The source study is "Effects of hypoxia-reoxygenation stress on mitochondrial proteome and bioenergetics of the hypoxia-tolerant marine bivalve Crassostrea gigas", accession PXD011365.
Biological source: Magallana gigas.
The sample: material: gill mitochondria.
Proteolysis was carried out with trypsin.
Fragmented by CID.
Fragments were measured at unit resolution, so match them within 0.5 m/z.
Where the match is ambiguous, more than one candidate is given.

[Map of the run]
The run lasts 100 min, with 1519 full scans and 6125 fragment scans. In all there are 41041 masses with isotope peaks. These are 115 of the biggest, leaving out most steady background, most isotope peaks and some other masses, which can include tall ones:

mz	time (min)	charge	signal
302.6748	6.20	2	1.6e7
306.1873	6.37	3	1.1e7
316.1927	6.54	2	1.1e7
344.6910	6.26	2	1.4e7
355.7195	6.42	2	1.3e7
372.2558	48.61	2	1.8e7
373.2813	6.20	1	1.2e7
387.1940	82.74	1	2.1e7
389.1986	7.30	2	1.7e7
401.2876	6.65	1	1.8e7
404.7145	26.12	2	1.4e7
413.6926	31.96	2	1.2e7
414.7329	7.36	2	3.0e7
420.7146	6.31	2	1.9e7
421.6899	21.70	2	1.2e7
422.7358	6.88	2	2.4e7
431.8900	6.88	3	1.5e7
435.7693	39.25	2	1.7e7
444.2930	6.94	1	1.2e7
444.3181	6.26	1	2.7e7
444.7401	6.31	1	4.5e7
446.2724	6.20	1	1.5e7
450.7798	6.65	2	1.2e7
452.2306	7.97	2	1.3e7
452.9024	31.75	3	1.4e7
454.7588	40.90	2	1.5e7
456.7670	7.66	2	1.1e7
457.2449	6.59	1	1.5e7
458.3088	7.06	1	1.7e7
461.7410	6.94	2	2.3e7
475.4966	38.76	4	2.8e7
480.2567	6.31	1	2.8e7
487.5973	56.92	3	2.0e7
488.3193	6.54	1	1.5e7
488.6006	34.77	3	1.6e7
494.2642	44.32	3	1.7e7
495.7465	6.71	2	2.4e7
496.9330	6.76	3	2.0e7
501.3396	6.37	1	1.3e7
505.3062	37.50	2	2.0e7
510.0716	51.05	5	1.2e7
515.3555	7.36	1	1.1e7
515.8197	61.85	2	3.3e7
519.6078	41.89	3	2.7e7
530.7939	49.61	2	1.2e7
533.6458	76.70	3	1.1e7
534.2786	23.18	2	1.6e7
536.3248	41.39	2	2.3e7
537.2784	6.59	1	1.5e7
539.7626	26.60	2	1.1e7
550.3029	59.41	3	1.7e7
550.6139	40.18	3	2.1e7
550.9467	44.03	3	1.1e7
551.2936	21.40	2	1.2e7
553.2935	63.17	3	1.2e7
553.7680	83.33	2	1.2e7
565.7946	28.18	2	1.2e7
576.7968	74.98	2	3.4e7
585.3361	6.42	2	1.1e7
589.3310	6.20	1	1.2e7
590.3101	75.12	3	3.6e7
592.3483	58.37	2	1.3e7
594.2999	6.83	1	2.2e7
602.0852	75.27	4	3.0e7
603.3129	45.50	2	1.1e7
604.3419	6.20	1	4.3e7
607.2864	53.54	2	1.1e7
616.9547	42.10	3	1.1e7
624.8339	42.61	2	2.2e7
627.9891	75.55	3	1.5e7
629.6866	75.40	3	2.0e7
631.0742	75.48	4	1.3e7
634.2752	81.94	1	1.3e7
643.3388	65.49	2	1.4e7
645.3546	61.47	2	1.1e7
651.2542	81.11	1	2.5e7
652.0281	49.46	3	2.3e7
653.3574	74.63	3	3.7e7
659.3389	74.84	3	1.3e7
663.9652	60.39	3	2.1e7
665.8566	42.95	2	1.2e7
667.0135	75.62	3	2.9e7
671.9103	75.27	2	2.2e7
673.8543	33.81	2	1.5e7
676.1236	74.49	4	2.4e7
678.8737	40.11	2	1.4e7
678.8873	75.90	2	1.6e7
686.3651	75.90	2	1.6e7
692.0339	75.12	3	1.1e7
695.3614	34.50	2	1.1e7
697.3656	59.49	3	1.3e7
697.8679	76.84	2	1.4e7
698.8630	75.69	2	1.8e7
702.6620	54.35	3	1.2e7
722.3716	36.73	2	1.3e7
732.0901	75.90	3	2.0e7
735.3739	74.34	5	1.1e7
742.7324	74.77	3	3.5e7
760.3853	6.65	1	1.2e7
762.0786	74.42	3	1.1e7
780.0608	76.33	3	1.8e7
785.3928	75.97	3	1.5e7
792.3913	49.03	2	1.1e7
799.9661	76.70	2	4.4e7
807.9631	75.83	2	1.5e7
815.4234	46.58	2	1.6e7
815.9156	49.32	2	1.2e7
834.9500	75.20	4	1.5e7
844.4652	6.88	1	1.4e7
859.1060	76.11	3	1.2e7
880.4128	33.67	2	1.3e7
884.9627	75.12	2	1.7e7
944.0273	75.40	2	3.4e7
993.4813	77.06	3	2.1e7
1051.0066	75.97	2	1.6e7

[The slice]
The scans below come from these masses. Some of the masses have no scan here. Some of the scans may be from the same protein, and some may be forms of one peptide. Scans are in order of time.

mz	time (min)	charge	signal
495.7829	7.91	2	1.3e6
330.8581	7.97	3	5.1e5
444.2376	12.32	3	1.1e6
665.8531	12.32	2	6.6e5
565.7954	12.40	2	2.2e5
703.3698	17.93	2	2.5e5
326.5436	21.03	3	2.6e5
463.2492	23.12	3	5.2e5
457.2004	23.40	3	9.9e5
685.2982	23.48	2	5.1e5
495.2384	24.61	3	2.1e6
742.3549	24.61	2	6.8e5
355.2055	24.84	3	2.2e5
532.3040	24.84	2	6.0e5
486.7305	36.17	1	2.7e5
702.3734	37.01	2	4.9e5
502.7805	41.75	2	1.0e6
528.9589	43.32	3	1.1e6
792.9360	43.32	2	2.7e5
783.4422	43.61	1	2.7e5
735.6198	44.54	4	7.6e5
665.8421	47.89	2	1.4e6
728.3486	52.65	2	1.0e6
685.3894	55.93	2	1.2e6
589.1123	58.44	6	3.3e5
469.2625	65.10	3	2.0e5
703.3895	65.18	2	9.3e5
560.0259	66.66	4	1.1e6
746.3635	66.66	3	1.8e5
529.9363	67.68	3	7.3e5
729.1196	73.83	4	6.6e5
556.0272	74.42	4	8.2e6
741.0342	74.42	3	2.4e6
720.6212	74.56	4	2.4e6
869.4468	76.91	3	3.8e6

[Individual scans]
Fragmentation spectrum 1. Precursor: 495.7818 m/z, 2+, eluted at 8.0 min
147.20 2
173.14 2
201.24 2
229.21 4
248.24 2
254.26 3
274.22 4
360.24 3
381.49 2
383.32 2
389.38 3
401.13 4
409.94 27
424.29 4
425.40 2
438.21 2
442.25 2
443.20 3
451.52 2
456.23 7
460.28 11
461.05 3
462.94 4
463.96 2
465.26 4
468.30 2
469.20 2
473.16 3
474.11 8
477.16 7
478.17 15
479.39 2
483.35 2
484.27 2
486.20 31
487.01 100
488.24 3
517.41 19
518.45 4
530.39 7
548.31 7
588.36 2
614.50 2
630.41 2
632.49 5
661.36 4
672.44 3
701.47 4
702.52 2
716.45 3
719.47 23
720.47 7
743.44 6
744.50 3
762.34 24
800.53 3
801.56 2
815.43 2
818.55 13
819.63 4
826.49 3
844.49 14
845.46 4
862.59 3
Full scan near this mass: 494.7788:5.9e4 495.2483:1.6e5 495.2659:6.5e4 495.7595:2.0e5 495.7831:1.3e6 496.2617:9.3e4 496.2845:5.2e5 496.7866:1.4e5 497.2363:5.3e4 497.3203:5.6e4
Candidate sequences:
1. ATVSDRLTK - 0.99
What each peak is:
* 147.20 = y1
* 248.24 = y2
* 517.41 = y4
* 632.49 = y5
* 719.47 = y6
* 818.55 = y7
* 409.94 = y7^2
* 460.28 = y8^2
* 173.14 = b2
* 630.41 = b6
* 743.44 = b7
* 844.49 = b8
* 701.47 = y6-H2O
* 800.53 = y7-H2O
* 254.26 = b3-H2O
* 456.23 = b5-H2O
* 826.49 = b8-H2O
* 487.01 = prec-H2O^2
* 518.45 = y4 isotope
* 720.47 = y6 isotope
* 744.50 = b7 isotope
* 819.63 = y7 isotope
* 845.46 = b8 isotope

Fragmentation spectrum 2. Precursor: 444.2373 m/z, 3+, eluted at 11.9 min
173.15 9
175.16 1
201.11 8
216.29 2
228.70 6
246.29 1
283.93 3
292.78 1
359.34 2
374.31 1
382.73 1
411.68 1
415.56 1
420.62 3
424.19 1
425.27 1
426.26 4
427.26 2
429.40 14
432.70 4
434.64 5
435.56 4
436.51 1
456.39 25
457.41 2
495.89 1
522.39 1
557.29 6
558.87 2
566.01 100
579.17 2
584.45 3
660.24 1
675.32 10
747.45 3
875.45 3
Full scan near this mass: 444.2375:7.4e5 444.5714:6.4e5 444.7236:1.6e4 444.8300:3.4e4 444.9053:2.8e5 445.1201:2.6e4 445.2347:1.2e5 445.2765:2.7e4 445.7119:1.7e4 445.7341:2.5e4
Candidate sequences:
1. SISKDSEQPLAR - 0.99
What each peak is:
* 456.39 = y4
* 228.70 = y4^2
* 584.45 = y5
* 566.01 = y10^2
* 201.11 = b2
* 747.45 = b7
* 875.45 = b8
* 429.40 = b8-H2O^2
* 173.15 = a2
* 457.41 = y4 isotope

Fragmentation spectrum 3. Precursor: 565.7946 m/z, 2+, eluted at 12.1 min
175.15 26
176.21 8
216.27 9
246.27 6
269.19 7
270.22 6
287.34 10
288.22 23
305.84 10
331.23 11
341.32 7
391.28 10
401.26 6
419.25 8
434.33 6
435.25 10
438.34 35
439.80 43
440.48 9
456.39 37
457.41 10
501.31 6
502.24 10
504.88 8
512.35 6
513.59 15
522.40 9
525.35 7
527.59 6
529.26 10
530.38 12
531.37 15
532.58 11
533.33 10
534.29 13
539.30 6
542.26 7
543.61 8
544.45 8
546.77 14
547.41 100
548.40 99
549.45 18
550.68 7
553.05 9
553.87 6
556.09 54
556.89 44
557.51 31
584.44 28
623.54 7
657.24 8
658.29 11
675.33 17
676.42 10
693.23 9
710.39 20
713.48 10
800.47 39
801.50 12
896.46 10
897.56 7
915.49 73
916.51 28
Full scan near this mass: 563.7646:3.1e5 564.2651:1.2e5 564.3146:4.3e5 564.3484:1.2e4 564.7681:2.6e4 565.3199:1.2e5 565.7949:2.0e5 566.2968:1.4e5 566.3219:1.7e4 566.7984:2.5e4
Relative to scan 2, the neutral mass is about 200.12 Da lighter. Recurring here: scan 2's y4 and y5. Shifted by that mass: scan 2's b7 to 547.41 (b5 here), b8 to 675.33 (b6 here).
Candidate sequences:
1. SKDSEQPLAR - 0.99
What each peak is:
* 175.15 = y1
* 246.27 = y2
* 456.39 = y4
* 584.44 = y5
* 713.48 = y6
* 800.47 = y7
* 915.49 = y8
* 522.40 = y9^2
* 216.27 = b2
* 331.23 = b3
* 547.41 = b5
* 675.33 = b6
* 341.32 = y3-H2O
* 438.34 = y4-H2O
* 401.26 = b4-NH3
* 529.26 = b5-H2O
* 657.24 = b6-H2O
* 658.29 = b6-NH3
* 457.41 = y4 isotope
* 801.50 = y7 isotope
* 916.51 = y8 isotope

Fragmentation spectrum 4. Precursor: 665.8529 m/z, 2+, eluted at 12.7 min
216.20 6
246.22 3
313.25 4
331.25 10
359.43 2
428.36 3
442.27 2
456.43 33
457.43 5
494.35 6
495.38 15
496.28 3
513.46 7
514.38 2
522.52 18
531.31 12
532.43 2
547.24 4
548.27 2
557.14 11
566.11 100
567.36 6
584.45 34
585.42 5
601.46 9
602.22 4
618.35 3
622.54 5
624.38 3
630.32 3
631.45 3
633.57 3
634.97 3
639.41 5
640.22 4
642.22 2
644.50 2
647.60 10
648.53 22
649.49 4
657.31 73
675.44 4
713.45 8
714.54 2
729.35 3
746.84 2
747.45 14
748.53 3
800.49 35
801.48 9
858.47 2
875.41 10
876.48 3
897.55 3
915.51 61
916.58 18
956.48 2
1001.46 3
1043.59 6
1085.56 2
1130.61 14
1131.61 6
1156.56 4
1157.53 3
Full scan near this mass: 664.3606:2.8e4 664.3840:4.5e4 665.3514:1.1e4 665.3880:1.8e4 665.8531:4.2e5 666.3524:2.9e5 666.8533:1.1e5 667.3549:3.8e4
Same neutral mass as scan 2, at another charge. Shared peaks include that scan's b7, b8, y4, y5 and y10^2.
Candidate sequences:
1. SISKDSEQPLAR - 0.99
What each peak is:
* 246.22 = y2
* 359.43 = y3
* 456.43 = y4
* 584.45 = y5
* 713.45 = y6
* 800.49 = y7
* 915.51 = y8
* 1043.59 = y9
* 522.52 = y9^2
* 1130.61 = y10
* 566.11 = y10^2
* 622.54 = y11^2
* 531.31 = b5
* 618.35 = b6
* 747.45 = b7
* 875.41 = b8
* 1085.56 = b10
* 1156.56 = b11
* 567.36 = y5-NH3
* 897.55 = y8-H2O
* 601.46 = b6-NH3
* 729.35 = b7-H2O
* 858.47 = b8-NH3
* 657.31 = prec-H2O^2
* 457.43 = y4 isotope
* 532.43 = b5 isotope
* 585.42 = y5 isotope
* 714.54 = y6 isotope
* 748.53 = b7 isotope
* 801.48 = y7 isotope
* 876.48 = b8 isotope
* 916.58 = y8 isotope
* 1131.61 = y10 isotope
* 1157.53 = b11 isotope

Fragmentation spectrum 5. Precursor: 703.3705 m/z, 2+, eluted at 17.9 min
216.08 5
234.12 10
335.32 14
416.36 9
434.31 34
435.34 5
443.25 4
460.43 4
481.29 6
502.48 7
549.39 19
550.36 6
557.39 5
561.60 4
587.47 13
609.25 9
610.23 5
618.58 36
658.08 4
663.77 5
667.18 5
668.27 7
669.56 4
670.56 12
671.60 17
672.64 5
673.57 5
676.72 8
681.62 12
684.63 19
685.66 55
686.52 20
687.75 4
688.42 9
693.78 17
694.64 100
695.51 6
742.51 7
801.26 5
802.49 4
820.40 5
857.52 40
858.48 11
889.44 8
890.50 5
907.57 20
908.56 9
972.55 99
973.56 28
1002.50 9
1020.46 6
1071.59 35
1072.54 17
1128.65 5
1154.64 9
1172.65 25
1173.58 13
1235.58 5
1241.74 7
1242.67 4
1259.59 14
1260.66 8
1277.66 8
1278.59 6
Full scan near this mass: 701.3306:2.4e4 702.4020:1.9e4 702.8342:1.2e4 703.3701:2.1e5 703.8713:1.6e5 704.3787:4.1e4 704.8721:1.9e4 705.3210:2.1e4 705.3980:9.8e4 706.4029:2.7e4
Candidate sequences:
1. AVNTISRDDVTSK - 0.99
What each peak is:
* 234.12 = y2
* 335.32 = y3
* 434.31 = y4
* 549.39 = y5
* 820.40 = y7
* 907.57 = y8
* 1020.46 = y9
* 561.60 = y10^2
* 1235.58 = y11
* 618.58 = y11^2
* 742.51 = b7
* 857.52 = b8
* 972.55 = b9
* 1071.59 = b10
* 1172.65 = b11
* 1259.59 = b12
* 416.36 = y4-H2O
* 889.44 = y8-H2O
* 1002.50 = y9-H2O
* 481.29 = b5-H2O
* 1154.64 = b11-H2O
* 1241.74 = b12-H2O
* 694.64 = prec-H2O^2
* 435.34 = y4 isotope
* 550.36 = y5 isotope
* 858.48 = b8 isotope
* 908.56 = y8 isotope
* 973.56 = b9 isotope
* 1072.54 = b10 isotope
* 1173.58 = b11 isotope
* 1260.66 = b12 isotope

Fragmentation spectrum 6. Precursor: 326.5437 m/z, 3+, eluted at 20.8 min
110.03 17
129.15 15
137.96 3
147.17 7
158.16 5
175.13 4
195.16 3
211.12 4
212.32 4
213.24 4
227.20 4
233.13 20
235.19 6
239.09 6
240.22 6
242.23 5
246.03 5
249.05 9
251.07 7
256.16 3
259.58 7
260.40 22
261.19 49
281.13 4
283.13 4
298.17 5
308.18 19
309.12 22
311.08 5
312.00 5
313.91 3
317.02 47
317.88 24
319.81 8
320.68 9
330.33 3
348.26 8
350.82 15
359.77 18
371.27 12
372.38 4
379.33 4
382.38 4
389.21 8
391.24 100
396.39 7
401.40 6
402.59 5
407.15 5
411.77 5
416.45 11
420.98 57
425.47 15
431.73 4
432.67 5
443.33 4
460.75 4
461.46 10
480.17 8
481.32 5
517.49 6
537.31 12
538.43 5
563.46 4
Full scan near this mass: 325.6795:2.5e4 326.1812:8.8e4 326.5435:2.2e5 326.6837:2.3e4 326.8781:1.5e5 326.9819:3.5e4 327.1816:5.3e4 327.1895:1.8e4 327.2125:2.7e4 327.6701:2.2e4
Candidate sequences:
1. HPLIKELK - 0.99
What each peak is:
* 147.17 = y1
* 260.40 = y2
* 389.21 = y3
* 517.49 = y4
* 420.98 = y7^2
* 235.19 = b2
* 348.26 = b3
* 461.46 = b4
* 359.77 = b6^2
* 416.45 = b7^2
* 129.15 = y1-H2O
* 371.27 = y3-H2O
* 350.82 = b6-H2O^2
* 320.68 = prec-H2O^3
* 110.03 = immonium H

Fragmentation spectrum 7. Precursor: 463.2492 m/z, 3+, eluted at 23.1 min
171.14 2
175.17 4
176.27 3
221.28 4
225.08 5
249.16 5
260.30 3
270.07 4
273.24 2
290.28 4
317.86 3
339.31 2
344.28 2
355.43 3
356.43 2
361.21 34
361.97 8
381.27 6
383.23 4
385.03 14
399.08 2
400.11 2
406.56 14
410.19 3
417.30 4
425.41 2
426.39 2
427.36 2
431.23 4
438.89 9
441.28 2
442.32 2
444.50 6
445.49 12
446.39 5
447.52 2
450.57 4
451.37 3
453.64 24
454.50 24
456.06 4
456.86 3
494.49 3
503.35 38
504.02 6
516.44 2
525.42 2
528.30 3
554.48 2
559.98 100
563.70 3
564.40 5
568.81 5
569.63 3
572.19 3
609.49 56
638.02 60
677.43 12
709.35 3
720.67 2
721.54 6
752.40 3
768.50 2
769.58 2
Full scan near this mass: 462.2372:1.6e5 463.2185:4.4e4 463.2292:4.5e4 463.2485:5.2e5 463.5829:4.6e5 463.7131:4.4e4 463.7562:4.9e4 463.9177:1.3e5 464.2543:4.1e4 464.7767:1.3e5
Candidate sequences:
1. LGVIEDQSNRTR - 0.99
What each peak is:
* 175.17 = y1
* 438.89 = y7^2
* 503.35 = y8^2
* 559.98 = y9^2
* 609.49 = y10^2
* 406.56 = y10^3
* 638.02 = y11^2
* 171.14 = b2
* 270.07 = b3
* 383.23 = b4

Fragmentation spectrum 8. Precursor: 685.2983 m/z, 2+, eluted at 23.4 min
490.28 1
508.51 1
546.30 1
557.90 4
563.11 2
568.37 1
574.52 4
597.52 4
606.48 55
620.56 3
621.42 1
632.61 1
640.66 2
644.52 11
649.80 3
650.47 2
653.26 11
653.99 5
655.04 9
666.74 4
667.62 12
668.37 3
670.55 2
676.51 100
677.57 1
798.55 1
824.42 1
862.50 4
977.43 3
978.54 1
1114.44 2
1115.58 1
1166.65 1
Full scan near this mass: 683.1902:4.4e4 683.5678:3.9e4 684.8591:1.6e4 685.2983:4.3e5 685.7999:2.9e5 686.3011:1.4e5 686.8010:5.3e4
Candidate sequences:
1. ASPHDM[Oxidation]FSNYGK - 0.99
What each peak is:
* 862.50 = y7
* 977.43 = y8
* 557.90 = y9^2
* 606.48 = y10^2
* 649.80 = y11^2
* 655.04 = b6
* 676.51 = prec-H2O^2
* 978.54 = y8 isotope

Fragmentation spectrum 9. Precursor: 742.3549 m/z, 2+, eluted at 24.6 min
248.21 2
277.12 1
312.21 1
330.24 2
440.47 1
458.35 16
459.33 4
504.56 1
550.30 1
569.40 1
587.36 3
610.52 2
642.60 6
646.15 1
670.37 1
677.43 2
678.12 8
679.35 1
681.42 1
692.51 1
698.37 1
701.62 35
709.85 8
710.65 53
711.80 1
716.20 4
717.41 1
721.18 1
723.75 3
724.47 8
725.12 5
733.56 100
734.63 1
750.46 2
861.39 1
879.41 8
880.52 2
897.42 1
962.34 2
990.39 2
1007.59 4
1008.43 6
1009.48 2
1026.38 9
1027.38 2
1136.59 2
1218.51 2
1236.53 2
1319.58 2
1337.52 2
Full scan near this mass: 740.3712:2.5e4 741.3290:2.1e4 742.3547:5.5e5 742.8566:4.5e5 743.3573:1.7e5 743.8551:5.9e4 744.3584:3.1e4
Candidate sequences:
1. EAM[Oxidation]EKEYEPLTK - 0.99
What each peak is:
* 458.35 = y4
* 587.36 = y5
* 1007.59 = y8
* 642.60 = y10^2
* 1026.38 = b8
* 1236.53 = b10
* 716.20 = b6-H2O
* 1008.43 = b8-H2O
* 733.56 = prec-H2O^2
* 459.33 = y4 isotope
* 1009.48 = b8-H2O isotope
* 1027.38 = b8 isotope

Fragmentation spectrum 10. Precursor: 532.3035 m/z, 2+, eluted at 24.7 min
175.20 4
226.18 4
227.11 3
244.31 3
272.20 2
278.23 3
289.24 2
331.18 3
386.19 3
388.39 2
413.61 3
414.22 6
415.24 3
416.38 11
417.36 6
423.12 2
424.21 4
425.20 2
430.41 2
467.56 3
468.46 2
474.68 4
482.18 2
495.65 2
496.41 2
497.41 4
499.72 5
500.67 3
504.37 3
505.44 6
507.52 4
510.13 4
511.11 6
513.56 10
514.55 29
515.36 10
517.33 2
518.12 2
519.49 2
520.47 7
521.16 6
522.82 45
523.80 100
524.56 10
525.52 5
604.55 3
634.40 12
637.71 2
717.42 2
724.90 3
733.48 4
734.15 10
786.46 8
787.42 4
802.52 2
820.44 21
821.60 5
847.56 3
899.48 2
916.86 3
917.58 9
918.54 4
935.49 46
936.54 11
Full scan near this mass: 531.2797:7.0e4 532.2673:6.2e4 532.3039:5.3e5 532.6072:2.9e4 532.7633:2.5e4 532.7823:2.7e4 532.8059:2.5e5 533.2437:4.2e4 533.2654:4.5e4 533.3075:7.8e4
Candidate sequences:
1. KDSVSSLSLK - 0.99
What each peak is:
* 634.40 = y6
* 733.48 = y7
* 820.44 = y8
* 935.49 = y9
* 331.18 = b3
* 517.33 = b5
* 717.42 = b7
* 917.58 = b9
* 802.52 = y8-H2O
* 226.18 = b2-H2O
* 786.46 = b8-H2O
* 899.48 = b9-H2O
* 522.82 = prec-H2O^2
* 821.60 = y8 isotope
* 936.54 = y9 isotope

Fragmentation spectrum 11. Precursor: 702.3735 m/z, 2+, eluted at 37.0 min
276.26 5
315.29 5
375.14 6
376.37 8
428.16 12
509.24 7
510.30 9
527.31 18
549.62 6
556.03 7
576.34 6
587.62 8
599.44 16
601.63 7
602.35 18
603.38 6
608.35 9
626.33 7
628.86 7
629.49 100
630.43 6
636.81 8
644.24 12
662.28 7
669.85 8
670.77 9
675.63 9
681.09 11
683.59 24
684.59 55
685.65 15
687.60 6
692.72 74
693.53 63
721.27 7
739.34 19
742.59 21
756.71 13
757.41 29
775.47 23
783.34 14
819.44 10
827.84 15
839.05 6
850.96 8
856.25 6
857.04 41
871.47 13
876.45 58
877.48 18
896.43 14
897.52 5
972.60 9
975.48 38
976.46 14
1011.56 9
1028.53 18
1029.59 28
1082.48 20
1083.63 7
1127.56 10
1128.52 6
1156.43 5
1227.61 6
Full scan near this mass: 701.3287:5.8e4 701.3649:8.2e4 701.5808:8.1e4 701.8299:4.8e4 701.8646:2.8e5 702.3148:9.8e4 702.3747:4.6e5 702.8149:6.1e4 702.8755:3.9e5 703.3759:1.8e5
Candidate sequences:
1. TSSVGTEIPGVQTK - 0.99
What each peak is:
* 376.37 = y3
* 629.49 = y6
* 742.59 = y7
* 871.47 = y8
* 972.60 = y9
* 1029.59 = y10
* 608.35 = y12^2
* 276.26 = b3
* 375.14 = b4
* 662.28 = b7
* 775.47 = b8
* 1028.53 = b11
* 644.24 = b7-H2O
* 757.41 = b8-H2O
* 630.43 = y6 isotope

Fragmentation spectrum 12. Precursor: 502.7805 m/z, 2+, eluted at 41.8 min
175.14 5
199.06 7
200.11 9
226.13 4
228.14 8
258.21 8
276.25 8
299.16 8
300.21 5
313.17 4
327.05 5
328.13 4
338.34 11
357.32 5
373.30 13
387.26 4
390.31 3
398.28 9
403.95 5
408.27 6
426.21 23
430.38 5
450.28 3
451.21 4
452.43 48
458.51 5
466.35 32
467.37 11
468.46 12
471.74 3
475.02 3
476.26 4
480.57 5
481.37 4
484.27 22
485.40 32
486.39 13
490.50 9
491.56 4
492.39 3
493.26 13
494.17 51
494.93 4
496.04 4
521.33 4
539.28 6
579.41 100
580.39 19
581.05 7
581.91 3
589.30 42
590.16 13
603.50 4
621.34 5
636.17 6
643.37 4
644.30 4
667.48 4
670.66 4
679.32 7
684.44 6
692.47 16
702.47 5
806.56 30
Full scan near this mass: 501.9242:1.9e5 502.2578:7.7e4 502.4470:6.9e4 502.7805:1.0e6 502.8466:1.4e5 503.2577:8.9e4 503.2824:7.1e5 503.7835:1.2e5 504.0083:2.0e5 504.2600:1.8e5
Candidate sequences:
1. TPNILQYR - 0.99
What each peak is:
* 175.14 = y1
* 338.34 = y2
* 466.35 = y3
* 579.41 = y4
* 692.47 = y5
* 806.56 = y6
* 452.43 = y7^2
* 313.17 = b3
* 426.21 = b4
* 667.48 = b6
* 408.27 = b4-H2O
* 521.33 = b5-H2O
* 398.28 = a4
* 494.17 = prec-H2O^2
* 467.37 = y3 isotope
* 580.39 = y4 isotope

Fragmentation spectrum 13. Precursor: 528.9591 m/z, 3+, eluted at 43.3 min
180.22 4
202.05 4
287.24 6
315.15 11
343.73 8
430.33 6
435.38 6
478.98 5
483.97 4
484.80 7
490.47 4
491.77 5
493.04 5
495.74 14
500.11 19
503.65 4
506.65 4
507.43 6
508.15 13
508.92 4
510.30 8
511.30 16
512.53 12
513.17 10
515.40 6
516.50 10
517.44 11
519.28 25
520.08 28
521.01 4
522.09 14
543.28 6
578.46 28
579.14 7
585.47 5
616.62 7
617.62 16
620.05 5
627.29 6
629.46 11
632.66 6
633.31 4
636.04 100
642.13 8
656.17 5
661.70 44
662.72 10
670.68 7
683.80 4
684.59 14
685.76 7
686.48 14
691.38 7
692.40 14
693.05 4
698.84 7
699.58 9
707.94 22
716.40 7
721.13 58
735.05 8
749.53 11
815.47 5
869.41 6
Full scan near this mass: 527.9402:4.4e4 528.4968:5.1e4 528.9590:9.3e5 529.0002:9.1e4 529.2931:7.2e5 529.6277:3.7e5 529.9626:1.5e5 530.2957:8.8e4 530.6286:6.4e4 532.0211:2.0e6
Candidate sequences:
1. SGGLDIKVEGPNSIAK - 0.99
What each peak is:
* 629.46 = y6
* 686.48 = y7
* 815.47 = y8
* 522.09 = y10^2
* 578.46 = y11^2
* 636.04 = y12^2
* 692.40 = y13^2
* 721.13 = y14^2
* 749.53 = y15^2
* 500.11 = y15^3
* 202.05 = b3
* 315.15 = b4
* 430.33 = b5
* 543.28 = b6
* 478.98 = b10^2
* 684.59 = b14^2

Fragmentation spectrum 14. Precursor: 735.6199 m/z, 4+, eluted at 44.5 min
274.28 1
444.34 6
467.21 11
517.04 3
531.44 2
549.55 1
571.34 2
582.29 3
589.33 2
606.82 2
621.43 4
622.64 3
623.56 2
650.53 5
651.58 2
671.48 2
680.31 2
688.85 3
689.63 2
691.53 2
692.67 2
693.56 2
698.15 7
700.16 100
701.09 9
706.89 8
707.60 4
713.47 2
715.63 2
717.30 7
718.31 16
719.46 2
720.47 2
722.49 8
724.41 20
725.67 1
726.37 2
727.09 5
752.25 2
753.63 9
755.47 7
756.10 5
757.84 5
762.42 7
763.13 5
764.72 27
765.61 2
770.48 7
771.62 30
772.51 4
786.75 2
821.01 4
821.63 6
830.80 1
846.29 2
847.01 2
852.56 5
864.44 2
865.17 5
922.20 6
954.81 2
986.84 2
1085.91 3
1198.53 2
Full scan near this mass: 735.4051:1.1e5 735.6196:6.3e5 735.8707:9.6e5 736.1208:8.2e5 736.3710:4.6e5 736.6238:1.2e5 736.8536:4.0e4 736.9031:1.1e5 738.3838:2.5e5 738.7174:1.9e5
Candidate sequences:
1. AKGEPVSTPTEDSLEPGPDGKLISTEER - 0.99
What each peak is:
* 621.43 = y5
* 700.16 = y13^2
* 764.72 = y14^2
* 821.01 = y15^2
* 864.44 = y16^2
* 922.20 = y17^2
* 724.41 = y20^3
* 582.29 = b6
* 770.48 = b8
* 606.82 = b12^2
* 706.89 = b14^2
* 771.62 = b15^2
* 717.30 = y6-NH3
* 718.31 = y20-H2O^3

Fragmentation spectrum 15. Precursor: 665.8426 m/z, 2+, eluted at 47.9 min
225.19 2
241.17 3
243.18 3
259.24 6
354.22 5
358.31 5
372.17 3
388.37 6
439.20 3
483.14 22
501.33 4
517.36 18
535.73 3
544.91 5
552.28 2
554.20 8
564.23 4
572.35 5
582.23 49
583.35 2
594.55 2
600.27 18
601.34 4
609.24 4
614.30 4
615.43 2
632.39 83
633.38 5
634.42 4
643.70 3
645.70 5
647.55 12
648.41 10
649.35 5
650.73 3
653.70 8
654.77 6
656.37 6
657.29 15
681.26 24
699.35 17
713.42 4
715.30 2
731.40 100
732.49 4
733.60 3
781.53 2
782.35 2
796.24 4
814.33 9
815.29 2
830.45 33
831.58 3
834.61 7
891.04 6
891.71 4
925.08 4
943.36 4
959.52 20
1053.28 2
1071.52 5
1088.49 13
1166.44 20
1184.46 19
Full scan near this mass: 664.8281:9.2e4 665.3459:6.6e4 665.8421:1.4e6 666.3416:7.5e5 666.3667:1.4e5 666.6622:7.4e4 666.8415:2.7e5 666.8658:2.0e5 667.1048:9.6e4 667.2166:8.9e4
Candidate sequences:
1. ELEEVVDEQIK - 0.99
What each peak is:
* 388.37 = y3
* 517.36 = y4
* 632.39 = y5
* 731.40 = y6
* 830.45 = y7
* 959.52 = y8
* 1088.49 = y9
* 544.91 = y9^2
* 372.17 = b3
* 501.33 = b4
* 600.27 = b5
* 699.35 = b6
* 814.33 = b7
* 943.36 = b8
* 1184.46 = b10
* 614.30 = y5-H2O
* 713.42 = y6-H2O
* 225.19 = b2-H2O
* 354.22 = b3-H2O
* 483.14 = b4-H2O
* 582.23 = b5-H2O
* 681.26 = b6-H2O
* 1166.44 = b10-H2O
* 583.35 = b5-H2O isotope
* 615.43 = y5-H2O isotope
* 633.38 = y5 isotope
* 732.49 = y6 isotope
* 815.29 = b7 isotope
* 831.58 = y7 isotope

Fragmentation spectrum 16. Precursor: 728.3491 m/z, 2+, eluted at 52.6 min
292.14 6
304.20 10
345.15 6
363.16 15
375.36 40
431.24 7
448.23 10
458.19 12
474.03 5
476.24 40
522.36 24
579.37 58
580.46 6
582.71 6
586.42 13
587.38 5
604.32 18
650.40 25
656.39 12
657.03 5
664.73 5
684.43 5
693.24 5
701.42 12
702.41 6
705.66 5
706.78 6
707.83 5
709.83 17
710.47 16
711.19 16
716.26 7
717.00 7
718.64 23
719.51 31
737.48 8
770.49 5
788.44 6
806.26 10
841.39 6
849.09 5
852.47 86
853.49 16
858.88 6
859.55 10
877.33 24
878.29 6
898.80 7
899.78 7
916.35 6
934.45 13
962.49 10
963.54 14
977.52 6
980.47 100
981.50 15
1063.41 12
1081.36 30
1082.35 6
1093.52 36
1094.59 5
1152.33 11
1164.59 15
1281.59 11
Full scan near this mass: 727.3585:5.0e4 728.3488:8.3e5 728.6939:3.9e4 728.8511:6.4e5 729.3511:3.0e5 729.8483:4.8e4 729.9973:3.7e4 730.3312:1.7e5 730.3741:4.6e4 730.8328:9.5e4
Candidate sequences:
1. SGFALQDSAGFAER - 0.99
What each peak is:
* 304.20 = y2
* 375.36 = y3
* 522.36 = y4
* 579.37 = y5
* 650.40 = y6
* 737.48 = y7
* 852.47 = y8
* 980.47 = y9
* 1093.52 = y10
* 1164.59 = y11
* 582.71 = y11^2
* 656.39 = y12^2
* 292.14 = b3
* 363.16 = b4
* 476.24 = b5
* 604.32 = b6
* 806.26 = b8
* 877.33 = b9
* 934.45 = b10
* 1281.59 = b13
* 962.49 = y9-H2O
* 345.15 = b4-H2O
* 458.19 = b5-H2O
* 586.42 = b6-H2O
* 701.42 = b7-H2O
* 788.44 = b8-H2O
* 916.35 = b10-H2O
* 1063.41 = b11-H2O
* 448.23 = a5
* 719.51 = prec-H2O^2
* 580.46 = y5 isotope
* 853.49 = y8 isotope
* 878.29 = b9 isotope
* 981.50 = y9 isotope
* 1094.59 = y10 isotope

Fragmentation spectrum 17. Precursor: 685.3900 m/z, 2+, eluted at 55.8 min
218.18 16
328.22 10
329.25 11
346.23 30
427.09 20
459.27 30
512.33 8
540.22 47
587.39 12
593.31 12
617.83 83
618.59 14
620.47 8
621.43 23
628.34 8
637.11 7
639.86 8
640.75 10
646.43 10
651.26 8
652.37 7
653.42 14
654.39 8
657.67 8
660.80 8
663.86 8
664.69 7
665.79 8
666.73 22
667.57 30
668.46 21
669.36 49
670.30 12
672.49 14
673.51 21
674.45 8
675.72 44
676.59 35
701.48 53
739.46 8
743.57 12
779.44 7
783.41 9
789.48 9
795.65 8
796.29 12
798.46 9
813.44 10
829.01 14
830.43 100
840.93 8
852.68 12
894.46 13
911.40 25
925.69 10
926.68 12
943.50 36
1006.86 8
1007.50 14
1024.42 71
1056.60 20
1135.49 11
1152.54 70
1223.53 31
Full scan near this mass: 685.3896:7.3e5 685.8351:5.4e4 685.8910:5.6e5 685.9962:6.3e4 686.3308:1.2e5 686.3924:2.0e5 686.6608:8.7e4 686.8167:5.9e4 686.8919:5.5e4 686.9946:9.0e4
Candidate sequences:
1. ALELIENQLQAK - 0.99
What each peak is:
* 218.18 = y2
* 346.23 = y3
* 459.27 = y4
* 587.39 = y5
* 701.48 = y6
* 830.43 = y7
* 943.50 = y8
* 1056.60 = y9
* 593.31 = y10^2
* 427.09 = b4
* 540.22 = b5
* 669.36 = b6
* 783.41 = b7
* 911.40 = b8
* 1024.42 = b9
* 1152.54 = b10
* 1223.53 = b11
* 328.22 = y3-H2O
* 329.25 = y3-NH3
* 813.44 = y7-NH3
* 651.26 = b6-H2O
* 894.46 = b8-NH3
* 1007.50 = b9-NH3
* 1135.49 = b10-NH3
* 512.33 = a5
* 670.30 = b6 isotope

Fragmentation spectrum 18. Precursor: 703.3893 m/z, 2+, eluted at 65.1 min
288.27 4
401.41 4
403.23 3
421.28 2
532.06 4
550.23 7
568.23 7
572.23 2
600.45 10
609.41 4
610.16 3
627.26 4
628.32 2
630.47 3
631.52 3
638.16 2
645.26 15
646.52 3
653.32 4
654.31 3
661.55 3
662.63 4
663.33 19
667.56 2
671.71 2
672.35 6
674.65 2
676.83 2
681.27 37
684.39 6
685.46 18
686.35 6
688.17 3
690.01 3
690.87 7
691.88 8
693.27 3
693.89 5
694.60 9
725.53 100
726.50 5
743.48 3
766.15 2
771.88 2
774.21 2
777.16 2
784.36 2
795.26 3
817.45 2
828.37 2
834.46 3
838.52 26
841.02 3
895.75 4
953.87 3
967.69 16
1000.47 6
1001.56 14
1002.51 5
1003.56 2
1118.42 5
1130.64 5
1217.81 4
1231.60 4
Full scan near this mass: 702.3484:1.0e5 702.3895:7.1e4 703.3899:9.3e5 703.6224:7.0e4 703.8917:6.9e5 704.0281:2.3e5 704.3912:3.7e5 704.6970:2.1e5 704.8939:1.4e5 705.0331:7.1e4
Candidate sequences:
1. TSSYEIPNLILR - 0.99
What each peak is:
* 288.27 = y2
* 401.41 = y3
* 725.53 = y6
* 838.52 = y7
* 967.69 = y8
* 1130.64 = y9
* 1217.81 = y10
* 609.41 = y10^2
* 568.23 = b5
* 681.27 = b6
* 1231.60 = b11
* 600.45 = y10-H2O^2
* 421.28 = b4-H2O
* 550.23 = b5-H2O
* 663.33 = b6-H2O
* 694.60 = prec-H2O^2
* 726.50 = y6 isotope

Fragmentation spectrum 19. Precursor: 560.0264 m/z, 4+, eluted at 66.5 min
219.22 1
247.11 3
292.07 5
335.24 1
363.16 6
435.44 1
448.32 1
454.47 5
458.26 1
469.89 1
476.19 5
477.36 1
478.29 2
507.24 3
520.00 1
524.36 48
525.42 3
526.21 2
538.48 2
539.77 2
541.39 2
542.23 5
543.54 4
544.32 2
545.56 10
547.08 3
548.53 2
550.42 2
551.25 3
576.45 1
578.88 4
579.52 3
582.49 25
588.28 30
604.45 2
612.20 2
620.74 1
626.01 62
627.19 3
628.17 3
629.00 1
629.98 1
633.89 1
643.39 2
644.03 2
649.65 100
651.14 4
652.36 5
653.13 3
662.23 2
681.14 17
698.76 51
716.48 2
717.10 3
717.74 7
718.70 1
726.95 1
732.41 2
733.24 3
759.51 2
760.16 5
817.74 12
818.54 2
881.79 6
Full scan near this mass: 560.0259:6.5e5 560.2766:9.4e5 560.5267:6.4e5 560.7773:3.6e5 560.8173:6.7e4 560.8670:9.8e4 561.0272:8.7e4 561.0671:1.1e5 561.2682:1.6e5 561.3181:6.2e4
Against scan 16, the neutral mass is about 781.39 Da heavier. Recurring here: that scan's b3, b4, b5 and b6.
Candidate sequences:
1. SGFALQDSAGFAERVEHM[Oxidation]LR - 0.99
What each peak is:
* 652.36 = y10^2
* 681.14 = y11^2
* 817.74 = y14^2
* 545.56 = y14^3
* 588.28 = y15^3
* 626.01 = y16^3
* 649.65 = y17^3
* 698.76 = y18^3
* 292.07 = b3
* 363.16 = b4
* 476.19 = b5
* 604.45 = b6
* 477.36 = b5 isotope

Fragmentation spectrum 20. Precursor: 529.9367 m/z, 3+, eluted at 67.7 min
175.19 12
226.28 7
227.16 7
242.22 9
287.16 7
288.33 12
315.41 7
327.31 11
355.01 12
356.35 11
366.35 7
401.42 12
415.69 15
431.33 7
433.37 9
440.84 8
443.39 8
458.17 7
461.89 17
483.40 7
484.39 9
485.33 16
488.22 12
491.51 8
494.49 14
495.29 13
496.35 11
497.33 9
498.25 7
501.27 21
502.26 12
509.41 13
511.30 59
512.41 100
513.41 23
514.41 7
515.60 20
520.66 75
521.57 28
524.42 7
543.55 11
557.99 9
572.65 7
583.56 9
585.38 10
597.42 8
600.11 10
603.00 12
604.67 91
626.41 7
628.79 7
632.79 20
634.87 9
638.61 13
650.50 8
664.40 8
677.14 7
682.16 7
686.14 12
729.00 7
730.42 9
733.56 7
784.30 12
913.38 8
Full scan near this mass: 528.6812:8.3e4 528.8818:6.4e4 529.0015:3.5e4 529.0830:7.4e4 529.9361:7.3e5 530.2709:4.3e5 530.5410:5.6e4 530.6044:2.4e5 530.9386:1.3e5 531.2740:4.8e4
Candidate sequences: no peptide assigned

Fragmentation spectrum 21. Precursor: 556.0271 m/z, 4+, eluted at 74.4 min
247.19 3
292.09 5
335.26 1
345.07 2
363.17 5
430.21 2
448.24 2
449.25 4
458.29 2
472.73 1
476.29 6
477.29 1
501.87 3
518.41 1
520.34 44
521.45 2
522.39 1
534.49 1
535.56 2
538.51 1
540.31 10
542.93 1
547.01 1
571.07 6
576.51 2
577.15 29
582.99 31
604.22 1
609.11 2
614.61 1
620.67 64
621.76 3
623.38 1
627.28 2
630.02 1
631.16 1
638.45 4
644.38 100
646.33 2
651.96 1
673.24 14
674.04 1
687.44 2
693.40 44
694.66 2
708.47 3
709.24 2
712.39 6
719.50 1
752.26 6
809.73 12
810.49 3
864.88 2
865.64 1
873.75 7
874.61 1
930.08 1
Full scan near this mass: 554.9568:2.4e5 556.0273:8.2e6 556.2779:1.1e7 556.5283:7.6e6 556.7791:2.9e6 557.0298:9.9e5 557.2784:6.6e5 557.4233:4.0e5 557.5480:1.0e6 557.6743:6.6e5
Against scan 19, the neutral mass is about 16.00 Da lighter. Recurring here: that scan's b3, b4 and b5. Moved by the same mass, divided by the ion's charge: scan 19's y10^2 to 644.38, y11^2 to 673.24, y14^2 to 809.73, y14^3 to 540.31, y15^3 to 582.99.
Candidate sequences:
1. SGFALQDSAGFAERVEHMLR - 0.99
What each peak is:
* 571.07 = y9^2
* 644.38 = y10^2
* 673.24 = y11^2
* 449.25 = y11^3
* 708.47 = y12^2
* 752.26 = y13^2
* 501.87 = y13^3
* 809.73 = y14^2
* 540.31 = y14^3
* 873.75 = y15^2
* 582.99 = y15^3
* 620.67 = y16^3
* 693.40 = y18^3
* 292.09 = b3
* 363.17 = b4
* 476.29 = b5
* 477.29 = b5 isotope

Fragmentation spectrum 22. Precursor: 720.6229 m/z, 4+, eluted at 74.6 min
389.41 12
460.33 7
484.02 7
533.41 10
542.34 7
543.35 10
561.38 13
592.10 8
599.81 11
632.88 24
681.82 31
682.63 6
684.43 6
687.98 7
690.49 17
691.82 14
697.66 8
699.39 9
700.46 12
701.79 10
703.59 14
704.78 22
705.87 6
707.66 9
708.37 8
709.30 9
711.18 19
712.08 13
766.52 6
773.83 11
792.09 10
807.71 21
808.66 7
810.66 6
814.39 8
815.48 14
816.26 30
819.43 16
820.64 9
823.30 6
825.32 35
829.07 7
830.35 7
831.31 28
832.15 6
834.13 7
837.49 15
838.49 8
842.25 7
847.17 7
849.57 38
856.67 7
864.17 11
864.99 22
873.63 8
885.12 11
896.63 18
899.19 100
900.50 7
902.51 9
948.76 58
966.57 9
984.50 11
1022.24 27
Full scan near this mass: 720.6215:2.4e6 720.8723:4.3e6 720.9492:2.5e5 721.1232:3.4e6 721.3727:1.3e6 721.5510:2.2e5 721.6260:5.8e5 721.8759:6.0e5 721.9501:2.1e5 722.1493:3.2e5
Candidate sequences:
1. SRVEANADDQIAKDLAVVM[Oxidation]FETATLR - 0.99
What each peak is:
* 389.41 = y3
* 460.33 = y4
* 561.38 = y5
* 690.49 = y6
* 837.49 = y7
* 984.50 = y8
* 542.34 = y9^2
* 849.57 = b16^2
* 899.19 = b17^2
* 948.76 = b18^2
* 1022.24 = b19^2
* 681.82 = b19^3
* 807.71 = b22^3
* 819.43 = y7-H2O
* 966.57 = y8-H2O
* 825.32 = b8-H2O or b23-H2O^3
* 838.49 = y7 isotope

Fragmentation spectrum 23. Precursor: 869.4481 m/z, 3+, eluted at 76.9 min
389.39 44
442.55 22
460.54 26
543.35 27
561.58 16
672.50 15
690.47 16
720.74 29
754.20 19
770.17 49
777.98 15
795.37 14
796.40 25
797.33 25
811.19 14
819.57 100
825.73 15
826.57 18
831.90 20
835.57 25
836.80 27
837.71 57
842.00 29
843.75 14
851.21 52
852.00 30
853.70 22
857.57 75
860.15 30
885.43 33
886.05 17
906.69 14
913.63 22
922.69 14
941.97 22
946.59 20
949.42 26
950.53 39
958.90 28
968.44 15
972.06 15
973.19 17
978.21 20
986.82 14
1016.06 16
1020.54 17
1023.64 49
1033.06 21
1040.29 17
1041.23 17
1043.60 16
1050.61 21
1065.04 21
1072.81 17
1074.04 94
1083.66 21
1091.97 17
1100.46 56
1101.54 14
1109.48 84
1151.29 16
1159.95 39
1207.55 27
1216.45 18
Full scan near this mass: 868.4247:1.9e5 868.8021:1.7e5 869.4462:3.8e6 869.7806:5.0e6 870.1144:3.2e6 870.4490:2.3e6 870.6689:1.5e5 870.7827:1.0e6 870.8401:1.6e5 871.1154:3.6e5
Candidate sequences:
1. VDANADDQIAKDLAVVMFETATLR - 0.99
What each peak is:
* 389.39 = y3
* 460.54 = y4
* 561.58 = y5
* 690.47 = y6
* 837.71 = y7
* 836.80 = y23^3
* 885.43 = b17^2
* 1023.64 = b19^2
* 1074.04 = b20^2
* 1109.48 = b21^2
* 442.55 = y4-H2O

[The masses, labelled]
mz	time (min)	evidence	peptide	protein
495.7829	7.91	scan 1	ATVSDRLTK	Histidine kinase/HSP90-like ATPase domain-containing protein (A0A8W8LXQ1)
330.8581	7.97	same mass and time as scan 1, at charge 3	ATVSDRLTK	Histidine kinase/HSP90-like ATPase domain-containing protein (A0A8W8LXQ1)
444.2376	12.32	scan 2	SISKDSEQPLAR	Histidine kinase/HSP90-like ATPase domain-containing protein (A0A8W8LXQ1)
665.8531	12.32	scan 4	SISKDSEQPLAR	Histidine kinase/HSP90-like ATPase domain-containing protein (A0A8W8LXQ1)
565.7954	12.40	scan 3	SKDSEQPLAR	Histidine kinase/HSP90-like ATPase domain-containing protein (A0A8W8LXQ1)
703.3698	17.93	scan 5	AVNTISRDDVTSK	Protein-glutamine gamma-glutamyltransferase K (K1QSW2)
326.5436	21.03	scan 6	HPLIKELK	Histidine kinase/HSP90-like ATPase domain-containing protein (A0A8W8LXQ1)
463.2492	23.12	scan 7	LGVIEDQSNRTR	Histidine kinase/HSP90-like ATPase domain-containing protein (A0A8W8LXQ1)
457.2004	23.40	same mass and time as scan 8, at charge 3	ASPHDM[Oxidation]FSNYGK	Histidine kinase/HSP90-like ATPase domain-containing protein (A0A8W8LXQ1)
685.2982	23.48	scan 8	ASPHDM[Oxidation]FSNYGK	Histidine kinase/HSP90-like ATPase domain-containing protein (A0A8W8LXQ1)
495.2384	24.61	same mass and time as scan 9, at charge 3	EAM[Oxidation]EKEYEPLTK	Histidine kinase/HSP90-like ATPase domain-containing protein (A0A8W8LXQ1)
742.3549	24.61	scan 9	EAM[Oxidation]EKEYEPLTK	Histidine kinase/HSP90-like ATPase domain-containing protein (A0A8W8LXQ1)
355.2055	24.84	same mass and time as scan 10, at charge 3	KDSVSSLSLK	Protein-glutamine gamma-glutamyltransferase K (K1QSW2)
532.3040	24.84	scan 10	KDSVSSLSLK	Protein-glutamine gamma-glutamyltransferase K (K1QSW2)
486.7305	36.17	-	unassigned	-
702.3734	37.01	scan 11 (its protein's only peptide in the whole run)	TSSVGTEIPGVQTK	long-chain-fatty-acid--CoA ligase (A0A8W8I9S3) (rests on one peptide)
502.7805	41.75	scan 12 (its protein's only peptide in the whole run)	TPNILQYR	Uncharacterized protein (K1RAG5) (rests on one peptide)
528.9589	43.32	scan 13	SGGLDIKVEGPNSIAK	Filamin-B (A0A8W8IRX2)
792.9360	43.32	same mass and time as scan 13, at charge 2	SGGLDIKVEGPNSIAK	Filamin-B (A0A8W8IRX2)
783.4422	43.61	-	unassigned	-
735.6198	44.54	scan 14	AKGEPVSTPTEDSLEPGPDGKLISTEER	Class II aldolase/adducin N-terminal domain-containing protein (A0A8W8IMS4)
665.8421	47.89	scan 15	ELEEVVDEQIK	Class II aldolase/adducin N-terminal domain-containing protein (A0A8W8IMS4)
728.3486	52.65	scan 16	SGFALQDSAGFAER	Histidine kinase/HSP90-like ATPase domain-containing protein (A0A8W8LXQ1)
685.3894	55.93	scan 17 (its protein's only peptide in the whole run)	ALELIENQLQAK	Aminopeptidase (A0A8W8I7Q3) (rests on one peptide)
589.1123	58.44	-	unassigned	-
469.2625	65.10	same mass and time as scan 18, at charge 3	TSSYEIPNLILR	Protein-glutamine gamma-glutamyltransferase K (K1QSW2)
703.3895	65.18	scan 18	TSSYEIPNLILR	Protein-glutamine gamma-glutamyltransferase K (K1QSW2)
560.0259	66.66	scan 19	SGFALQDSAGFAERVEHM[Oxidation]LR	Histidine kinase/HSP90-like ATPase domain-containing protein (A0A8W8LXQ1)
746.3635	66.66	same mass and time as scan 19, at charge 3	SGFALQDSAGFAERVEHM[Oxidation]LR	Histidine kinase/HSP90-like ATPase domain-containing protein (A0A8W8LXQ1)
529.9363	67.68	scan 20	unassigned	-
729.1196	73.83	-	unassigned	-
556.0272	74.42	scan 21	SGFALQDSAGFAERVEHMLR	Histidine kinase/HSP90-like ATPase domain-containing protein (A0A8W8LXQ1)
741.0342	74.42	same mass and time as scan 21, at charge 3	SGFALQDSAGFAERVEHMLR	Histidine kinase/HSP90-like ATPase domain-containing protein (A0A8W8LXQ1)
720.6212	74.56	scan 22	SRVEANADDQIAKDLAVVM[Oxidation]FETATLR	Histidine kinase/HSP90-like ATPase domain-containing protein (A0A8W8LXQ1)
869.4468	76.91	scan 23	VDANADDQIAKDLAVVMFETATLR	a variant or close relative of Histidine kinase/HSP90-like ATPase domain-containing protein (A0A8W8LXQ1)

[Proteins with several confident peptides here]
- Scans 1, 2, 3, 4, 6, 7, 8, 9, 16, 19, 21, 22 and 23: 11 peptides of Histidine kinase/HSP90-like ATPase domain-containing protein (A0A8W8LXQ1, Magallana gigas) or of its close relatives.
- Scans 5, 10 and 18: 3 peptides of Protein-glutamine gamma-glutamyltransferase K (CGI_10024965, K1QSW2, Magallana gigas). These scans cover residues 8-19, 413-425 and 523-532 of its 674 residues.
- Scans 14 and 15: 2 peptides of Class II aldolase/adducin N-terminal domain-containing protein (A0A8W8IMS4, Magallana gigas). These scans cover residues 55-65 and 589-616 of its 830 residues.